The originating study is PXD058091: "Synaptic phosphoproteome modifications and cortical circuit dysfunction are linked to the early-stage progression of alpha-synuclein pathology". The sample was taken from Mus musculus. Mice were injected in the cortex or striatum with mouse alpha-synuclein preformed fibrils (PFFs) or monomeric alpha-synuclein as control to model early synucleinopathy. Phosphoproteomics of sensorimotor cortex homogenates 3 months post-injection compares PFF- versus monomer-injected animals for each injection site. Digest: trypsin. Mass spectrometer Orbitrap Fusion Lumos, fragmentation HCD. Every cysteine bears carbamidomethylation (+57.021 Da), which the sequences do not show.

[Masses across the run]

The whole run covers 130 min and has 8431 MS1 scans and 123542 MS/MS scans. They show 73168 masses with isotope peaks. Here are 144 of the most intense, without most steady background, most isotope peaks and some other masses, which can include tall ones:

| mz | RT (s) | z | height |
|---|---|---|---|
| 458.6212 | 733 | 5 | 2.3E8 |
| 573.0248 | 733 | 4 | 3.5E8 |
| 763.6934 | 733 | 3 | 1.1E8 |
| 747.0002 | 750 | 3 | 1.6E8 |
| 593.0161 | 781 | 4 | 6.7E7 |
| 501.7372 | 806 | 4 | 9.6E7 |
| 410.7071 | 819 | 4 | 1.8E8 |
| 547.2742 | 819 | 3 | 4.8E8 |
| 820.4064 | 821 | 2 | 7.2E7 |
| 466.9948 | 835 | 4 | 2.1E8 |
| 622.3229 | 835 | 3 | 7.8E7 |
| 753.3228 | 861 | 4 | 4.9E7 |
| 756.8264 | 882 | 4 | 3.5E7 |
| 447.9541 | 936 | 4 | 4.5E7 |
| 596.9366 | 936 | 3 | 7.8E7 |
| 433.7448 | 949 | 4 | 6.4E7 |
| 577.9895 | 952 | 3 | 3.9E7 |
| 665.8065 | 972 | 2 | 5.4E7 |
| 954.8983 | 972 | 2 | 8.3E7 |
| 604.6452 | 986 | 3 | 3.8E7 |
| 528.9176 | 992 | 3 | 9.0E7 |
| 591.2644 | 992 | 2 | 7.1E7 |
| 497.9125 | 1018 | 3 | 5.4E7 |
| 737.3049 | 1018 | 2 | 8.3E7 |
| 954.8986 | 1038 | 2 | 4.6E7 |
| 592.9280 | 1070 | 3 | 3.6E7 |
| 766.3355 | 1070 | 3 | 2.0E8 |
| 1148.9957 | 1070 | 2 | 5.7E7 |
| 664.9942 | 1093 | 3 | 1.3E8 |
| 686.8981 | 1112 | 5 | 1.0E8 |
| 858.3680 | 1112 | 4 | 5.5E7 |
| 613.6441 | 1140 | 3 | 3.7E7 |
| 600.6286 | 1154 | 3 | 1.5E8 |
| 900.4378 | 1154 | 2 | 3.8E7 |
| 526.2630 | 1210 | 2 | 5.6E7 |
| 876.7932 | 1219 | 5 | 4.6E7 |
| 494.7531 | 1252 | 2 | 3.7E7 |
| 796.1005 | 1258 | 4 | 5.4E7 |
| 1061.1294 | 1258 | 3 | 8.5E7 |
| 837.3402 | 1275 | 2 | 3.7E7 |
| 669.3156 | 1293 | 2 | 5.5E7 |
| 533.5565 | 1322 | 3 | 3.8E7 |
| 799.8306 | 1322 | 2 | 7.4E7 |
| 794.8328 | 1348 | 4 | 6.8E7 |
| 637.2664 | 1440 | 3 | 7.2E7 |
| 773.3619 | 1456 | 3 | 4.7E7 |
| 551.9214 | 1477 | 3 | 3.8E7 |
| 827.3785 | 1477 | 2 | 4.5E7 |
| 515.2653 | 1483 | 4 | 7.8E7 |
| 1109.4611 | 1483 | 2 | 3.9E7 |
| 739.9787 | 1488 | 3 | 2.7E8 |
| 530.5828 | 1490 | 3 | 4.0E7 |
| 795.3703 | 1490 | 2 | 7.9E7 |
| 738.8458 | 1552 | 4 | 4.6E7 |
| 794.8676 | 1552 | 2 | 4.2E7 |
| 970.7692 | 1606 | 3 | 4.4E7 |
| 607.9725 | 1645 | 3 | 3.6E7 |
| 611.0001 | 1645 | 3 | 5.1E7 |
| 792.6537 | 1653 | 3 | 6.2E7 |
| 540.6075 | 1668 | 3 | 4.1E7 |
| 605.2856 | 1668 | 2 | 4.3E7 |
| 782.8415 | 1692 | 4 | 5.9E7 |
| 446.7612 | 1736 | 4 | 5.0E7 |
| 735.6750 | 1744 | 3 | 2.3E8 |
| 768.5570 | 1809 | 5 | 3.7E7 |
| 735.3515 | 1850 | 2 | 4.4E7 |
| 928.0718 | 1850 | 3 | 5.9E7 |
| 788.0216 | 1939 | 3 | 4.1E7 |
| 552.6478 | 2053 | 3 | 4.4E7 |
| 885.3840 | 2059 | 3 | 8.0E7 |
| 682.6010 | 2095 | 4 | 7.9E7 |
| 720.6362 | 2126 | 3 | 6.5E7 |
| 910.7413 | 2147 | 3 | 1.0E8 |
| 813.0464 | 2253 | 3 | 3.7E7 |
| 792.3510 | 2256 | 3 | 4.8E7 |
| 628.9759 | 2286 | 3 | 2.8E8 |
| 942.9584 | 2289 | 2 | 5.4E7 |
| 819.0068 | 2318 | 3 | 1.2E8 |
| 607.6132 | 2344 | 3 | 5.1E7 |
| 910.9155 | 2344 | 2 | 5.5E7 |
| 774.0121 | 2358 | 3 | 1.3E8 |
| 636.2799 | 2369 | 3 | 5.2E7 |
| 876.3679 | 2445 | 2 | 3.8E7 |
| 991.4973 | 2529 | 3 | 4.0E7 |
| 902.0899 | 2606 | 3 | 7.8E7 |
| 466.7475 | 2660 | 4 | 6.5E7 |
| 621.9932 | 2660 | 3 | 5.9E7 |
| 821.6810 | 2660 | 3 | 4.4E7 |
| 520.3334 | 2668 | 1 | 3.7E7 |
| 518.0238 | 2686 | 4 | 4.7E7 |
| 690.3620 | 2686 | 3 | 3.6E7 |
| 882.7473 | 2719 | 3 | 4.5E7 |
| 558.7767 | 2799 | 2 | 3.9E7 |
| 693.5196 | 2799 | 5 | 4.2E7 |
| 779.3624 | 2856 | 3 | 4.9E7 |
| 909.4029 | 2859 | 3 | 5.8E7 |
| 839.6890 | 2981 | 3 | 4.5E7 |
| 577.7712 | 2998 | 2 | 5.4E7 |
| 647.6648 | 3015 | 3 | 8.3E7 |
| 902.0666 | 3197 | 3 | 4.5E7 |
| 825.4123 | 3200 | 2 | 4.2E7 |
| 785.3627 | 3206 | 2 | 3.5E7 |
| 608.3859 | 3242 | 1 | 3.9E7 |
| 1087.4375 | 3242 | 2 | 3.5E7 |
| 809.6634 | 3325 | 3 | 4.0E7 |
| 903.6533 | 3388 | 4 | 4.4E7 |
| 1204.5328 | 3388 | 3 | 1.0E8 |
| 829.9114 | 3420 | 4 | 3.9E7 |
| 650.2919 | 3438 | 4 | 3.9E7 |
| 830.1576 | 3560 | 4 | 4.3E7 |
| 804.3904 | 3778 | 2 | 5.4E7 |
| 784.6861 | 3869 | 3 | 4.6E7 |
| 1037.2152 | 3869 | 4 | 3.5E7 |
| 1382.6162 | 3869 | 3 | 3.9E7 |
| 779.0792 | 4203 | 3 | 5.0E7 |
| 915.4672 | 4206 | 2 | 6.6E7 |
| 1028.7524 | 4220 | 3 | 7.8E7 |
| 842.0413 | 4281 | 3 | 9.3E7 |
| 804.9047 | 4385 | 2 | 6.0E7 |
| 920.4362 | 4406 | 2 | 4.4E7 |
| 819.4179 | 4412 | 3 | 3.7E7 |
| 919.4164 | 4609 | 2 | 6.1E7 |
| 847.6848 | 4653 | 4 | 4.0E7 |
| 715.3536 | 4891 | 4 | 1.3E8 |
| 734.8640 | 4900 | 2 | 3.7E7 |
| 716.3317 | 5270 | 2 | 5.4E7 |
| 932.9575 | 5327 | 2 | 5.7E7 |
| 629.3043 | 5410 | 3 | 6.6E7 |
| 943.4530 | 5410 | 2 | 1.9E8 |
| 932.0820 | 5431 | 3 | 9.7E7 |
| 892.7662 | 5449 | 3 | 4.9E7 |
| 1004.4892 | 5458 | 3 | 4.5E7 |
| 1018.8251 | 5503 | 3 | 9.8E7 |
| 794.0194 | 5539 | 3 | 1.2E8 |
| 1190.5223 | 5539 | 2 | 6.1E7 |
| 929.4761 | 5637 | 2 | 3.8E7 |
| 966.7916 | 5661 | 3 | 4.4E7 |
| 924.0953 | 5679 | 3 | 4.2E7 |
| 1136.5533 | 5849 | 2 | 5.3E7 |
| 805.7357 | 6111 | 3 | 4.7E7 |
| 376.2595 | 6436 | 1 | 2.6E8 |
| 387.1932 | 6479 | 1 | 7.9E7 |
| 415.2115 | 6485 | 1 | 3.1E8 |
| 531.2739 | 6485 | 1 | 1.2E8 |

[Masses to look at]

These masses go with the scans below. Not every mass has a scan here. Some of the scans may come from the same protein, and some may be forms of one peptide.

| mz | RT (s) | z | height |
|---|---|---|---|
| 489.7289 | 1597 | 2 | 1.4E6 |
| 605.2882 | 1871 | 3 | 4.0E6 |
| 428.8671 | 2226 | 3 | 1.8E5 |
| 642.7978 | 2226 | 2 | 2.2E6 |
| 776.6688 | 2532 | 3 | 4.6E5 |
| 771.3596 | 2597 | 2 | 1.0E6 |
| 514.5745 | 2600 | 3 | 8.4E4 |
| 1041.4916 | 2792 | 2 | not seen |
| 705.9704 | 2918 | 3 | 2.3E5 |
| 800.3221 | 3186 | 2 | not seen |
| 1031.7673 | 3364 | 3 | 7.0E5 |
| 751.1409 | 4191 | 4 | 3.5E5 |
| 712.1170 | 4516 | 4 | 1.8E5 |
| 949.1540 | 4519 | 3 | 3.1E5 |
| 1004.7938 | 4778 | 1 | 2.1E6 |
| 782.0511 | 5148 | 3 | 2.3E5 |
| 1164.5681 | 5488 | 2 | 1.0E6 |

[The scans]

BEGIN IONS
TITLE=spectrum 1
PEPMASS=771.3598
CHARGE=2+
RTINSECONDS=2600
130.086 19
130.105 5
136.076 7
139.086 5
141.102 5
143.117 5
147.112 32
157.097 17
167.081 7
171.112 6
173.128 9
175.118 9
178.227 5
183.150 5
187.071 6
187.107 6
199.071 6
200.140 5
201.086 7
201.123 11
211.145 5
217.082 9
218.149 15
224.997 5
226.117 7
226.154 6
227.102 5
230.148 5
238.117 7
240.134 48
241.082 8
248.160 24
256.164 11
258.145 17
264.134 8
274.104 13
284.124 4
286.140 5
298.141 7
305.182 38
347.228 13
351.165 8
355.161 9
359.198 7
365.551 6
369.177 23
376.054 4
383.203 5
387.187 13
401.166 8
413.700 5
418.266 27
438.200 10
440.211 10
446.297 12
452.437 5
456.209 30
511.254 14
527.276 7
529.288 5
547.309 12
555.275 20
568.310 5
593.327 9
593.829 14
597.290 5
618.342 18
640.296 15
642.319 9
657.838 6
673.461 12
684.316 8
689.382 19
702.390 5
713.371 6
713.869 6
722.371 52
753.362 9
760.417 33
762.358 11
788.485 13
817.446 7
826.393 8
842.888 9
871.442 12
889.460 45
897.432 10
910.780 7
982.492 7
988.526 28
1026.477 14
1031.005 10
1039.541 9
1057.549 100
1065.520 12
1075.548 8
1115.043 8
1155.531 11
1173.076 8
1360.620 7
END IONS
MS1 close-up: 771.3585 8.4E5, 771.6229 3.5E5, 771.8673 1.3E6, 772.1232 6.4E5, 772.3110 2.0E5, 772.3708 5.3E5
Plausible peptides:
* [Acetyl]-SEKS[Phospho]VEAAAELSAK [very high, 99%]
Labelled peaks:
* 147.112 = y1
* 218.149 = y2
* 305.182 = y3
* 418.266 = y4
* 547.309 = y5
* 618.342 = y6
* 689.382 = y7
* 760.417 = y8
* 889.460 = y9
* 988.526 = y10
* 1155.531 = y11
* 642.319 = y12 2+
* 387.187 = b3
* 130.086 = y1-NH3
* 200.140 = y2-H2O
* 201.123 = y2-NH3
* 871.442 = y9-H2O
* 1057.549 = y11-H3PO4
* 593.327 = y12-H3PO4 2+
* 241.082 = b2-H2O
* 369.177 = b3-H2O
* 456.209 = b4-H3PO4
* 555.275 = b5-H3PO4
* 684.316 = b6-H3PO4
* 826.393 = b8-H3PO4
* 413.700 = b8-H3PO4 2+
* 897.432 = b9-H3PO4
* 1026.477 = b10-H3PO4
* 722.371 = precursor-H3PO4 2+
* 762.358 = precursor-H2O 2+
* 201.086 = int(EA)
* 230.148 = int(EK-CO)
* 240.134 = int(EK-H2O)
* 258.145 = int(EK)

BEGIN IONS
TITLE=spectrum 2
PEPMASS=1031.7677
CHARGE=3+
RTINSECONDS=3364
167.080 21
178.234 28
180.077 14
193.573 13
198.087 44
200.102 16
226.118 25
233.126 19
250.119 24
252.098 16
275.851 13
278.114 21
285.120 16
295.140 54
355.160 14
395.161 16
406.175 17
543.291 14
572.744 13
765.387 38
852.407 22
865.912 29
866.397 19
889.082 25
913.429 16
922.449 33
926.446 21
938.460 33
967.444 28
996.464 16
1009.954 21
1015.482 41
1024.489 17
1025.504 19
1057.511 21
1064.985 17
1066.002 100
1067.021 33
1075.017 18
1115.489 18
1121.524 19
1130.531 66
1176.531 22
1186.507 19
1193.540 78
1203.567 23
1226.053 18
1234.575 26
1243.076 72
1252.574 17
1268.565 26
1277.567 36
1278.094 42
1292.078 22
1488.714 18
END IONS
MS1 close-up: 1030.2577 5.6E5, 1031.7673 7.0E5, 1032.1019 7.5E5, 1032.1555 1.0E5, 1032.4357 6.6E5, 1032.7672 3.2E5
Plausible peptides:
* GSAQS[Phospho]PQETGEISRPQS[Phospho]PESDRDIFGAS [low, 60%]
* GS[Phospho]AQSPQETGEISRPQS[Phospho]PESDRDIFGAS [very low, 15%]
* GSAQS[Phospho]PQETGEIS[Phospho]RPQSPESDRDIFGAS [very low, 10%]
* other [very low, 15%]
Labelled peaks for the first candidate:
* 765.387 = y7
* 967.444 = y9
* 1193.540 = y11
* 1292.078 = y23 2+
* 1176.531 = y11-NH3
* 865.912 = y16-H3PO4 2+
* 922.449 = y17-H3PO4 2+
* 1015.482 = y19-H3PO4 2+
* 1066.002 = y20-H3PO4 2+
* 1130.531 = y21-H3PO4 2+
* 1243.076 = y23-H3PO4 2+
* 198.087 = b3-H2O
* 355.160 = int(PQE)

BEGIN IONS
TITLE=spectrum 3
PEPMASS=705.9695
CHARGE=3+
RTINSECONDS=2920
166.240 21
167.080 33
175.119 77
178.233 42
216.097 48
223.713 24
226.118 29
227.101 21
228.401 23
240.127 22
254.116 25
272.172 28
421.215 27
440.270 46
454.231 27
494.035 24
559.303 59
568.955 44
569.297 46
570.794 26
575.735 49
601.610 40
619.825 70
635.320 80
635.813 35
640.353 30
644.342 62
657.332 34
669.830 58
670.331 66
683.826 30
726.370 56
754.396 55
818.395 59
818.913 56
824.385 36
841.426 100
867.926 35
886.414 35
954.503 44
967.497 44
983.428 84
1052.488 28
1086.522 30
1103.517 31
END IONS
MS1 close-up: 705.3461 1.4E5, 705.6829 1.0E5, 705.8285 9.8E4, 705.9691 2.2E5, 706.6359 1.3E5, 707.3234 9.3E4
Plausible peptides:
* TNS[Phospho]PSIS[Phospho]PSMLSNAEHKR [moderate, 80%]
* TNSPS[Phospho]IS[Phospho]PSMLSNAEHKR [very low, 15%]
Labelled peaks for the first candidate:
* 175.119 = y1
* 440.270 = y3
* 640.353 = y5
* 754.396 = y6
* 841.426 = y7
* 421.215 = y7 2+
* 954.503 = y8
* 635.320 = y11 2+
* 216.097 = b2
* 669.830 = y12-H3PO4 2+
* 726.370 = y13-H3PO4 2+
* 670.331 = y12-H3PO4 2+ isotope

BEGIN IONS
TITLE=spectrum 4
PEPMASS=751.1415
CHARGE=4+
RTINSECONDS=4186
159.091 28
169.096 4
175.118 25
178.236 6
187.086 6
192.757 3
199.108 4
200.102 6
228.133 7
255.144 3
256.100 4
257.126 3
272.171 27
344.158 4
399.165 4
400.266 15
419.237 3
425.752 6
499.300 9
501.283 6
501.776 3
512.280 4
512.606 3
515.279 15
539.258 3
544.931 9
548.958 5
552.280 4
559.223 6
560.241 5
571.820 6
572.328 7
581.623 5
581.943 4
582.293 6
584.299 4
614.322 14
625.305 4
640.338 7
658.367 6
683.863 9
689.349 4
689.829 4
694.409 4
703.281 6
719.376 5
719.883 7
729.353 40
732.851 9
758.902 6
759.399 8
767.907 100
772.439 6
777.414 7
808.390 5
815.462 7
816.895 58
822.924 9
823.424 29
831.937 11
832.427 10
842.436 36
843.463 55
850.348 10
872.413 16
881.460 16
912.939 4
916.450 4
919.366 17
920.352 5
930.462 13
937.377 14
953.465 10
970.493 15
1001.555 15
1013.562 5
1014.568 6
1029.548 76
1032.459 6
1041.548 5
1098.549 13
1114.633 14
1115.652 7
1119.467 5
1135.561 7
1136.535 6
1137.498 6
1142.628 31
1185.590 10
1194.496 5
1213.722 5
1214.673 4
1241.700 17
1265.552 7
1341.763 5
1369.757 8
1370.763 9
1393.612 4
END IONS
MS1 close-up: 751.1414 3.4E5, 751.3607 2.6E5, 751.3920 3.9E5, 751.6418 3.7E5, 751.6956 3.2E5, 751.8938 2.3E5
Plausible peptides:
* LIRPEYAWIVQPASGAVSDRPGAS[Phospho]PKR [very high, 98%]
Labelled peaks:
* 175.118 = y1
* 400.266 = y3
* 625.305 = y11 2+
* 732.851 = y14 2+
* 816.895 = y16 2+
* 544.931 = y16 3+
* 930.462 = y18 2+
* 772.439 = b6
* 843.463 = b7
* 1029.548 = b8
* 515.279 = b8 2+
* 1142.628 = b9
* 571.820 = b9 2+
* 1241.700 = b10
* 1369.757 = b11
* 425.752 = y8-H3PO4 2+
* 683.863 = y14-H3PO4 2+
* 719.376 = y15-H3PO4 2+
* 767.907 = y16-H3PO4 2+
* 831.937 = y17-H3PO4 2+
* 872.413 = y17-NH3 2+
* 1001.555 = a8
* 1114.633 = a9
* 1341.763 = a11
* 169.096 = int(PA)
* 228.133 = int(VQ)
* 159.091 = W immonium
* 719.883 = y15-H3PO4 2+ isotope
* 1370.763 = b11 isotope

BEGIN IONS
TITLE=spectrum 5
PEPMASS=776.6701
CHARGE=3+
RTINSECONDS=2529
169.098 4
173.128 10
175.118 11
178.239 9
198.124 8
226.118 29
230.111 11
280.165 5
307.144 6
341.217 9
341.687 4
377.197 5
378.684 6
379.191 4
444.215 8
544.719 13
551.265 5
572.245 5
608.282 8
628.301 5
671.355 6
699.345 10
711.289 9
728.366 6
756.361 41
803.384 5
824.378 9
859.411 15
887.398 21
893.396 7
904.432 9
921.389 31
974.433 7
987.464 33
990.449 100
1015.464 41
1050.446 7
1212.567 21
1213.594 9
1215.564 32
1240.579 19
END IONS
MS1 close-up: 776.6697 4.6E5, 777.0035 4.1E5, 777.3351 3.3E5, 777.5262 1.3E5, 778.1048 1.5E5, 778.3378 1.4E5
Plausible peptides:
* DRTAPSAGMQPQPS[Phospho]LCSSAMR [very high, 99%]
Labelled peaks:
* 175.118 = y1
* 377.197 = y3
* 551.265 = y5
* 711.289 = y6
* 824.378 = y7
* 544.719 = y9 2+
* 444.215 = b4
* 628.301 = b6
* 699.345 = b7
* 756.361 = b8
* 378.684 = b8 2+
* 887.398 = b9
* 1015.464 = b10
* 1240.579 = b12
* 893.396 = y8-H3PO4
* 990.449 = y9-H3PO4
* 1215.564 = y11-H3PO4
* 608.282 = y11-H3PO4 2+
* 728.366 = a8
* 859.411 = a9
* 987.464 = a10
* 169.098 = int(AP)
* 198.124 = int(QP-CO)
* 226.118 = int(QP)
* 572.245 = int(PSAGMQ)

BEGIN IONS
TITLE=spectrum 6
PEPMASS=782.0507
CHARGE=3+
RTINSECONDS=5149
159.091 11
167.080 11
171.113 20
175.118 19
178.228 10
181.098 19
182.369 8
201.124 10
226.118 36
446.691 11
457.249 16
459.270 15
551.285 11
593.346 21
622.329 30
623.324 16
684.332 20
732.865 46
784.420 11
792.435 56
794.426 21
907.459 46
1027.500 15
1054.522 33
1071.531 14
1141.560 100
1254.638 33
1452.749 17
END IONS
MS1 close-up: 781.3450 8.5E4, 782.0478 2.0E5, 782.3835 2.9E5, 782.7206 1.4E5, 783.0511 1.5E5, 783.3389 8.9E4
Plausible peptides:
* NS[Phospho]SKGLPQPTISFDGIYANVR [low, 50%]
* NSS[Phospho]KGLPQPTISFDGIYANVR [low, 40%]
Labelled peaks for the first candidate:
* 175.118 = y1
* 459.270 = y4
* 622.329 = y5
* 792.435 = y7
* 907.459 = y8
* 1054.522 = y9
* 1141.560 = y10
* 1254.638 = y11
* 1452.749 = y13
* 446.691 = b8 2+
* 794.426 = b8-H3PO4
* 171.113 = int(GL)
* 201.124 = int(IS)
* 226.118 = int(PQ)

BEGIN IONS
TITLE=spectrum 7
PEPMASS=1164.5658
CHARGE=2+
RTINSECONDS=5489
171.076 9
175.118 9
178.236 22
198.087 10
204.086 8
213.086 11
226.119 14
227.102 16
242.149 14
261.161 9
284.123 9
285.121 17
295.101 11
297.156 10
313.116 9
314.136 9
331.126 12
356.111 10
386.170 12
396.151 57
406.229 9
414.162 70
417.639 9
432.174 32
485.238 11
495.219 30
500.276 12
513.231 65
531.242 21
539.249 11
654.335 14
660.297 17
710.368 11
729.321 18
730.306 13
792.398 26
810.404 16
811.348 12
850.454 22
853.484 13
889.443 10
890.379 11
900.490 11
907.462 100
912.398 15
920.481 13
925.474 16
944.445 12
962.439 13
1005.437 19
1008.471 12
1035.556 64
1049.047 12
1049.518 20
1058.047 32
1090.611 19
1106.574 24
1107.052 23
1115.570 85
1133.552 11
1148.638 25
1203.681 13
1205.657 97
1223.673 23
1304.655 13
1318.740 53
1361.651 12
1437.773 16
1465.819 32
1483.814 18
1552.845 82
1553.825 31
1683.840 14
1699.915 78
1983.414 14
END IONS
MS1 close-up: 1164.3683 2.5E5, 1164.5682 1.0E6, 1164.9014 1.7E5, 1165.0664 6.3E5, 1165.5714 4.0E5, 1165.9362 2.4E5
Plausible peptides:
* ESNTVFSFLGLKPRPAS[Phospho]TAEP [low, 60%]
* ESNTVFSFLGLKPRPAST[Phospho]AEP [very low, 35%]
Labelled peaks for the first candidate:
* 1005.437 = y9
* 1133.552 = y10
* 331.126 = b3
* 432.174 = b4
* 531.242 = b5
* 912.398 = b8
* 1107.052 = b20 2+
* 227.102 = y2-H2O
* 810.404 = y8-H3PO4
* 890.379 = y8-H2O
* 907.462 = y9-H3PO4
* 1035.556 = y10-H3PO4
* 1148.638 = y11-H3PO4
* 1205.657 = y12-H3PO4
* 1318.740 = y13-H3PO4
* 1465.819 = y14-H3PO4
* 1552.845 = y15-H3PO4
* 1699.915 = y16-H3PO4
* 850.454 = y16-H3PO4 2+
* 313.116 = b3-H2O
* 414.162 = b4-H2O
* 513.231 = b5-H2O
* 660.297 = b6-H2O
* 1008.471 = b9-NH3
* 1058.047 = b20-H3PO4 2+
* 1115.570 = precursor-H3PO4 2+
* 261.161 = int(FL)

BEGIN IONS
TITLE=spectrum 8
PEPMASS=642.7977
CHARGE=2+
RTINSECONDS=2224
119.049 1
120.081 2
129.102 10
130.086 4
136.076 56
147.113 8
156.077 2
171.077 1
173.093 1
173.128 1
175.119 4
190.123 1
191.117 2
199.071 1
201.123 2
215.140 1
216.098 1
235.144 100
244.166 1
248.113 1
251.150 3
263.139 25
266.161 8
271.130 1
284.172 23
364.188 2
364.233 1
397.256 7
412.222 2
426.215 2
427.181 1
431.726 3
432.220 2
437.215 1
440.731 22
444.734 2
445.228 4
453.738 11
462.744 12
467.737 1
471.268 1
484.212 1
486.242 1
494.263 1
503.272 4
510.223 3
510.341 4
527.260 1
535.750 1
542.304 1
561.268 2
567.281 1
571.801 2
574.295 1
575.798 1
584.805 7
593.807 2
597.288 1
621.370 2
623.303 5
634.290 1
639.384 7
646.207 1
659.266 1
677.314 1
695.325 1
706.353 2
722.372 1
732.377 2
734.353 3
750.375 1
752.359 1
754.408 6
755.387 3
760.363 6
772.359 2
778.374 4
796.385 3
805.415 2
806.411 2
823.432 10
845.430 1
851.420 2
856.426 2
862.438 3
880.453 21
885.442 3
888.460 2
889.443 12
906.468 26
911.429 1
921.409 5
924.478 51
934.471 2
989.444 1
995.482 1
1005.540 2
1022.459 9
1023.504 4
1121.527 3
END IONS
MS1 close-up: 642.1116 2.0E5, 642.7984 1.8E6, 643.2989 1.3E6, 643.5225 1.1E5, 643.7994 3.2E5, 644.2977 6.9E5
Plausible peptides:
* YVTS[Phospho]DELLHK [very high, 99%]
Labelled peaks:
* 147.113 = y1
* 284.172 = y2
* 397.256 = y3
* 510.341 = y4
* 639.384 = y5
* 754.408 = y6
* 921.409 = y7
* 1022.459 = y8
* 1121.527 = y9
* 561.268 = y9 2+
* 263.139 = b2
* 364.188 = b3
* 646.207 = b5
* 129.102 = y1-H2O
* 130.086 = y1-NH3
* 266.161 = y2-H2O
* 621.370 = y5-H2O
* 823.432 = y7-H3PO4
* 412.222 = y7-H3PO4 2+
* 924.478 = y8-H3PO4
* 462.744 = y8-H3PO4 2+
* 235.144 = a2
* 593.807 = precursor-H3PO4 2+
* 634.290 = precursor-NH3 2+
* 173.128 = int(VT-CO)
* 201.123 = int(VT)
* 251.150 = int(LH)
* 364.233 = int(LLH)
* 136.076 = Y immonium

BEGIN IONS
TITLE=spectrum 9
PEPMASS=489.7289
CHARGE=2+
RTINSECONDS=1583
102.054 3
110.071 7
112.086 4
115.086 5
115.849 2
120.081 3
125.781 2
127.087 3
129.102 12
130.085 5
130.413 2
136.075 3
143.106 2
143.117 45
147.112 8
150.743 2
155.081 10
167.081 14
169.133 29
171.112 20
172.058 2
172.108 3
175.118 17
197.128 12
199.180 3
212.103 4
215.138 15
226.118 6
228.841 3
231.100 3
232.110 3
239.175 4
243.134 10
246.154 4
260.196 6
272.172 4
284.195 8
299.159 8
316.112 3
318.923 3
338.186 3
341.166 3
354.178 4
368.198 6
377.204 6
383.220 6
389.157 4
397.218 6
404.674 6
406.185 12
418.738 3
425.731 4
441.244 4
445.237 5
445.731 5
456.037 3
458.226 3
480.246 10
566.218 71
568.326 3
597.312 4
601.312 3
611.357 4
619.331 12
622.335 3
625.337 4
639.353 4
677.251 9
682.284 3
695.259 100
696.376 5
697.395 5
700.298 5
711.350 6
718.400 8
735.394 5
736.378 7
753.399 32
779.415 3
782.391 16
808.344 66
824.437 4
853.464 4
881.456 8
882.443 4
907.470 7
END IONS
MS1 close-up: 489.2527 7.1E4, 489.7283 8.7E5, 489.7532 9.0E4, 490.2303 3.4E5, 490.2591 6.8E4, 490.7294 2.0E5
Plausible peptides:
* GLLECCAR [very high, 99%]
Labelled peaks:
* 175.118 = y1
* 246.154 = y2
* 406.185 = y3
* 566.218 = y4
* 695.259 = y5
* 808.344 = y6
* 404.674 = y6 2+
* 171.112 = b2
* 284.195 = b3
* 389.157 = y3-NH3
* 677.251 = y5-H2O
* 143.117 = a2
* 215.138 = int(LE-CO)
* 243.134 = int(LE)
* 102.054 = E immonium
* 112.086 = R-NH3 immonium

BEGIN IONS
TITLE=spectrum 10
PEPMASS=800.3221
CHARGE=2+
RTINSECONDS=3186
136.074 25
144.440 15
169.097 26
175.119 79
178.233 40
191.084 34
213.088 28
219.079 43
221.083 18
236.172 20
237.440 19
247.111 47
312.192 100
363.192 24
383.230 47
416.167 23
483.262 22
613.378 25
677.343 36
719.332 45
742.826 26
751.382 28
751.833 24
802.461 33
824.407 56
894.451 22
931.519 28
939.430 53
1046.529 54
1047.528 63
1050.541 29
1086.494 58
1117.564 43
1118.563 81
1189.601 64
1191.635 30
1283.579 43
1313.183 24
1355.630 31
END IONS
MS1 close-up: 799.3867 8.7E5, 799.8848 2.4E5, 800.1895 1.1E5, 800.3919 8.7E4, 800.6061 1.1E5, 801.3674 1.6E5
Plausible peptides:
* M[Oxidation]AGS[Phospho]AFDFENMKR [very high, 99%]
Labelled peaks:
* 175.119 = y1
* 677.343 = y5
* 824.407 = y6
* 939.430 = y7
* 1086.494 = y8
* 219.079 = b2
* 1283.579 = y11-H3PO4
* 191.084 = a2

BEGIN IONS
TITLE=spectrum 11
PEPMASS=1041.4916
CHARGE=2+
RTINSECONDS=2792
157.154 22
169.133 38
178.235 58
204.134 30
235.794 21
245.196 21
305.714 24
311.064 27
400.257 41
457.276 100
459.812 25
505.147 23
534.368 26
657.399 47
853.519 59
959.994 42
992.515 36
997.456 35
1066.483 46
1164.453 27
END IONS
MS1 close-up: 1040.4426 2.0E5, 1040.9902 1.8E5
Plausible peptides:
* RM[Oxidation]SDAQVQT[Phospho]DPVSIGPVGK selected as M+1 [low, 45%]
* RM[Oxidation]S[Phospho]DAQVQTDPVSIGPVGK selected as M+1 [low, 45%]
Labelled peaks for the first candidate:
* 204.134 = y2
* 400.257 = y4
* 457.276 = y5
* 657.399 = y7
* 853.519 = y9

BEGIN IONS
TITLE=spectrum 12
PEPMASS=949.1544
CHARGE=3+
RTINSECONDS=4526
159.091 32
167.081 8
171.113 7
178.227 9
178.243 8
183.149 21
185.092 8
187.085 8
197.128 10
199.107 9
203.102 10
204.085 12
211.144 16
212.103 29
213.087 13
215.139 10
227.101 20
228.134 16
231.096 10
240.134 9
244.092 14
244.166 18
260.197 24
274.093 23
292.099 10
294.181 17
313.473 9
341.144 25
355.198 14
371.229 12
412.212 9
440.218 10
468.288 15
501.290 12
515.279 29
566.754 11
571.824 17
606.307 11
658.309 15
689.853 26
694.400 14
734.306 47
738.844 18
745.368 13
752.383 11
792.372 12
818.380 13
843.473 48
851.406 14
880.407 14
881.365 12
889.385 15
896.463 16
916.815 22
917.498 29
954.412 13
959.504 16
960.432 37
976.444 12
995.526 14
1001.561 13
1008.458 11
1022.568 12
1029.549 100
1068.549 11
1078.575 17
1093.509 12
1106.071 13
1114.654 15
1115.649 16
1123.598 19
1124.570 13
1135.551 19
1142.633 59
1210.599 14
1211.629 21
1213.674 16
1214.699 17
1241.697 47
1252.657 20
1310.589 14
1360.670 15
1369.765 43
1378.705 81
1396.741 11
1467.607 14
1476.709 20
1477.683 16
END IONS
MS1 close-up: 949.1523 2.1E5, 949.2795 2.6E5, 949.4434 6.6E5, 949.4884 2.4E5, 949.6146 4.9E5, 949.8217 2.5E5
Relative to scan 4, the neutral mass is about 156.10 Da lighter. The peaks in common include that scan's b7, b8, b8 2+, b9, b9 2+, b10 and b11. Shifted by that mass, divided by the ion's charge: scan 4's y3 to 244.166 (y2 here), y16 2+ to 738.844 (y15 2+ here).
Plausible peptides:
* LIRPEYAWIVQPASGAVSDRPGAS[Phospho]PK [high, 90%]
Labelled peaks:
* 244.166 = y2
* 792.372 = y7
* 1093.509 = y10
* 1476.709 = y15
* 738.844 = y15 2+
* 843.473 = b7
* 1029.549 = b8
* 515.279 = b8 2+
* 1142.633 = b9
* 571.824 = b9 2+
* 1241.697 = b10
* 1369.765 = b11
* 694.400 = y7-H3PO4
* 889.385 = y8-H2O
* 896.463 = y9-H3PO4
* 995.526 = y10-H3PO4
* 1123.598 = y12-H3PO4
* 1210.599 = y13-H3PO4
* 1378.705 = y15-H3PO4
* 689.853 = y15-H3PO4 2+
* 917.498 = b17-H2O 2+
* 1252.657 = b24-H3PO4 2+
* 1001.561 = a8
* 171.113 = int(AV)
* 199.107 = int(PE-CO)
* 227.101 = int(PE)
* 228.134 = int(VQ)
* 159.091 = W immonium

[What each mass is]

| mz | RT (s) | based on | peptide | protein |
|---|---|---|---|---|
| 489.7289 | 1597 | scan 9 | GLLECCAR | Plp1 |
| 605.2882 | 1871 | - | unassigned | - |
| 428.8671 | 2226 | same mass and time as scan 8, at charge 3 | YVTS[Phospho]DELLHK | Prickle2 |
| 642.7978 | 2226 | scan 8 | YVTS[Phospho]DELLHK | Prickle2 |
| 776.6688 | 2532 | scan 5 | DRTAPSAGMQPQPS[Phospho]LCSSAMR | Camk2g |
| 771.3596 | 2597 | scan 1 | [Acetyl]-SEKS[Phospho]VEAAAELSAK | Ptms |
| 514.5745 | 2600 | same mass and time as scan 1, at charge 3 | [Acetyl]-SEKS[Phospho]VEAAAELSAK | Ptms |
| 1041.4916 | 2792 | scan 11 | RM[Oxidation]SDAQVQT[Phospho]DPVSIGPVGK selected as M+1 (site uncertain) | Bcas1 |
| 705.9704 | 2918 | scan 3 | TNS[Phospho]PSIS[Phospho]PSMLSNAEHKR (site uncertain) | Atxn2 |
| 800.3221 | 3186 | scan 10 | M[Oxidation]AGS[Phospho]AFDFENMKR | Gdi1 |
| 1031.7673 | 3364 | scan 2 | GSAQS[Phospho]PQETGEISRPQS[Phospho]PESDRDIFGAS (site uncertain) | Kcnh1 |
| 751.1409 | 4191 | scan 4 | LIRPEYAWIVQPASGAVSDRPGAS[Phospho]PKR | Nup160 |
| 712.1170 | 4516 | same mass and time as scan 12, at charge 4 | LIRPEYAWIVQPASGAVSDRPGAS[Phospho]PK | Nup160 |
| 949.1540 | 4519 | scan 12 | LIRPEYAWIVQPASGAVSDRPGAS[Phospho]PK | Nup160 |
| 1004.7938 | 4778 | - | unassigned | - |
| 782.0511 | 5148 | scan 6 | NS[Phospho]SKGLPQPTISFDGIYANVR (site uncertain) | Atxn2 |
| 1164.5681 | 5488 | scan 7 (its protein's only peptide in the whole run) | ESNTVFSFLGLKPRPAS[Phospho]TAEP (site uncertain) | Sh3bgrl2 (rests on one peptide) |

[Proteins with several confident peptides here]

- Scans 3 and 6: 2 peptides of Ataxin-2 (Atxn2, O70305). These scans cover residues 217-237 and 830-847 of its 1285 residues.
- Scans 4 and 12: 2 peptides of Nuclear pore complex protein Nup160 (Nup160, Q9Z0W3). These scans cover residues 1100-1126 of its 1402 residues.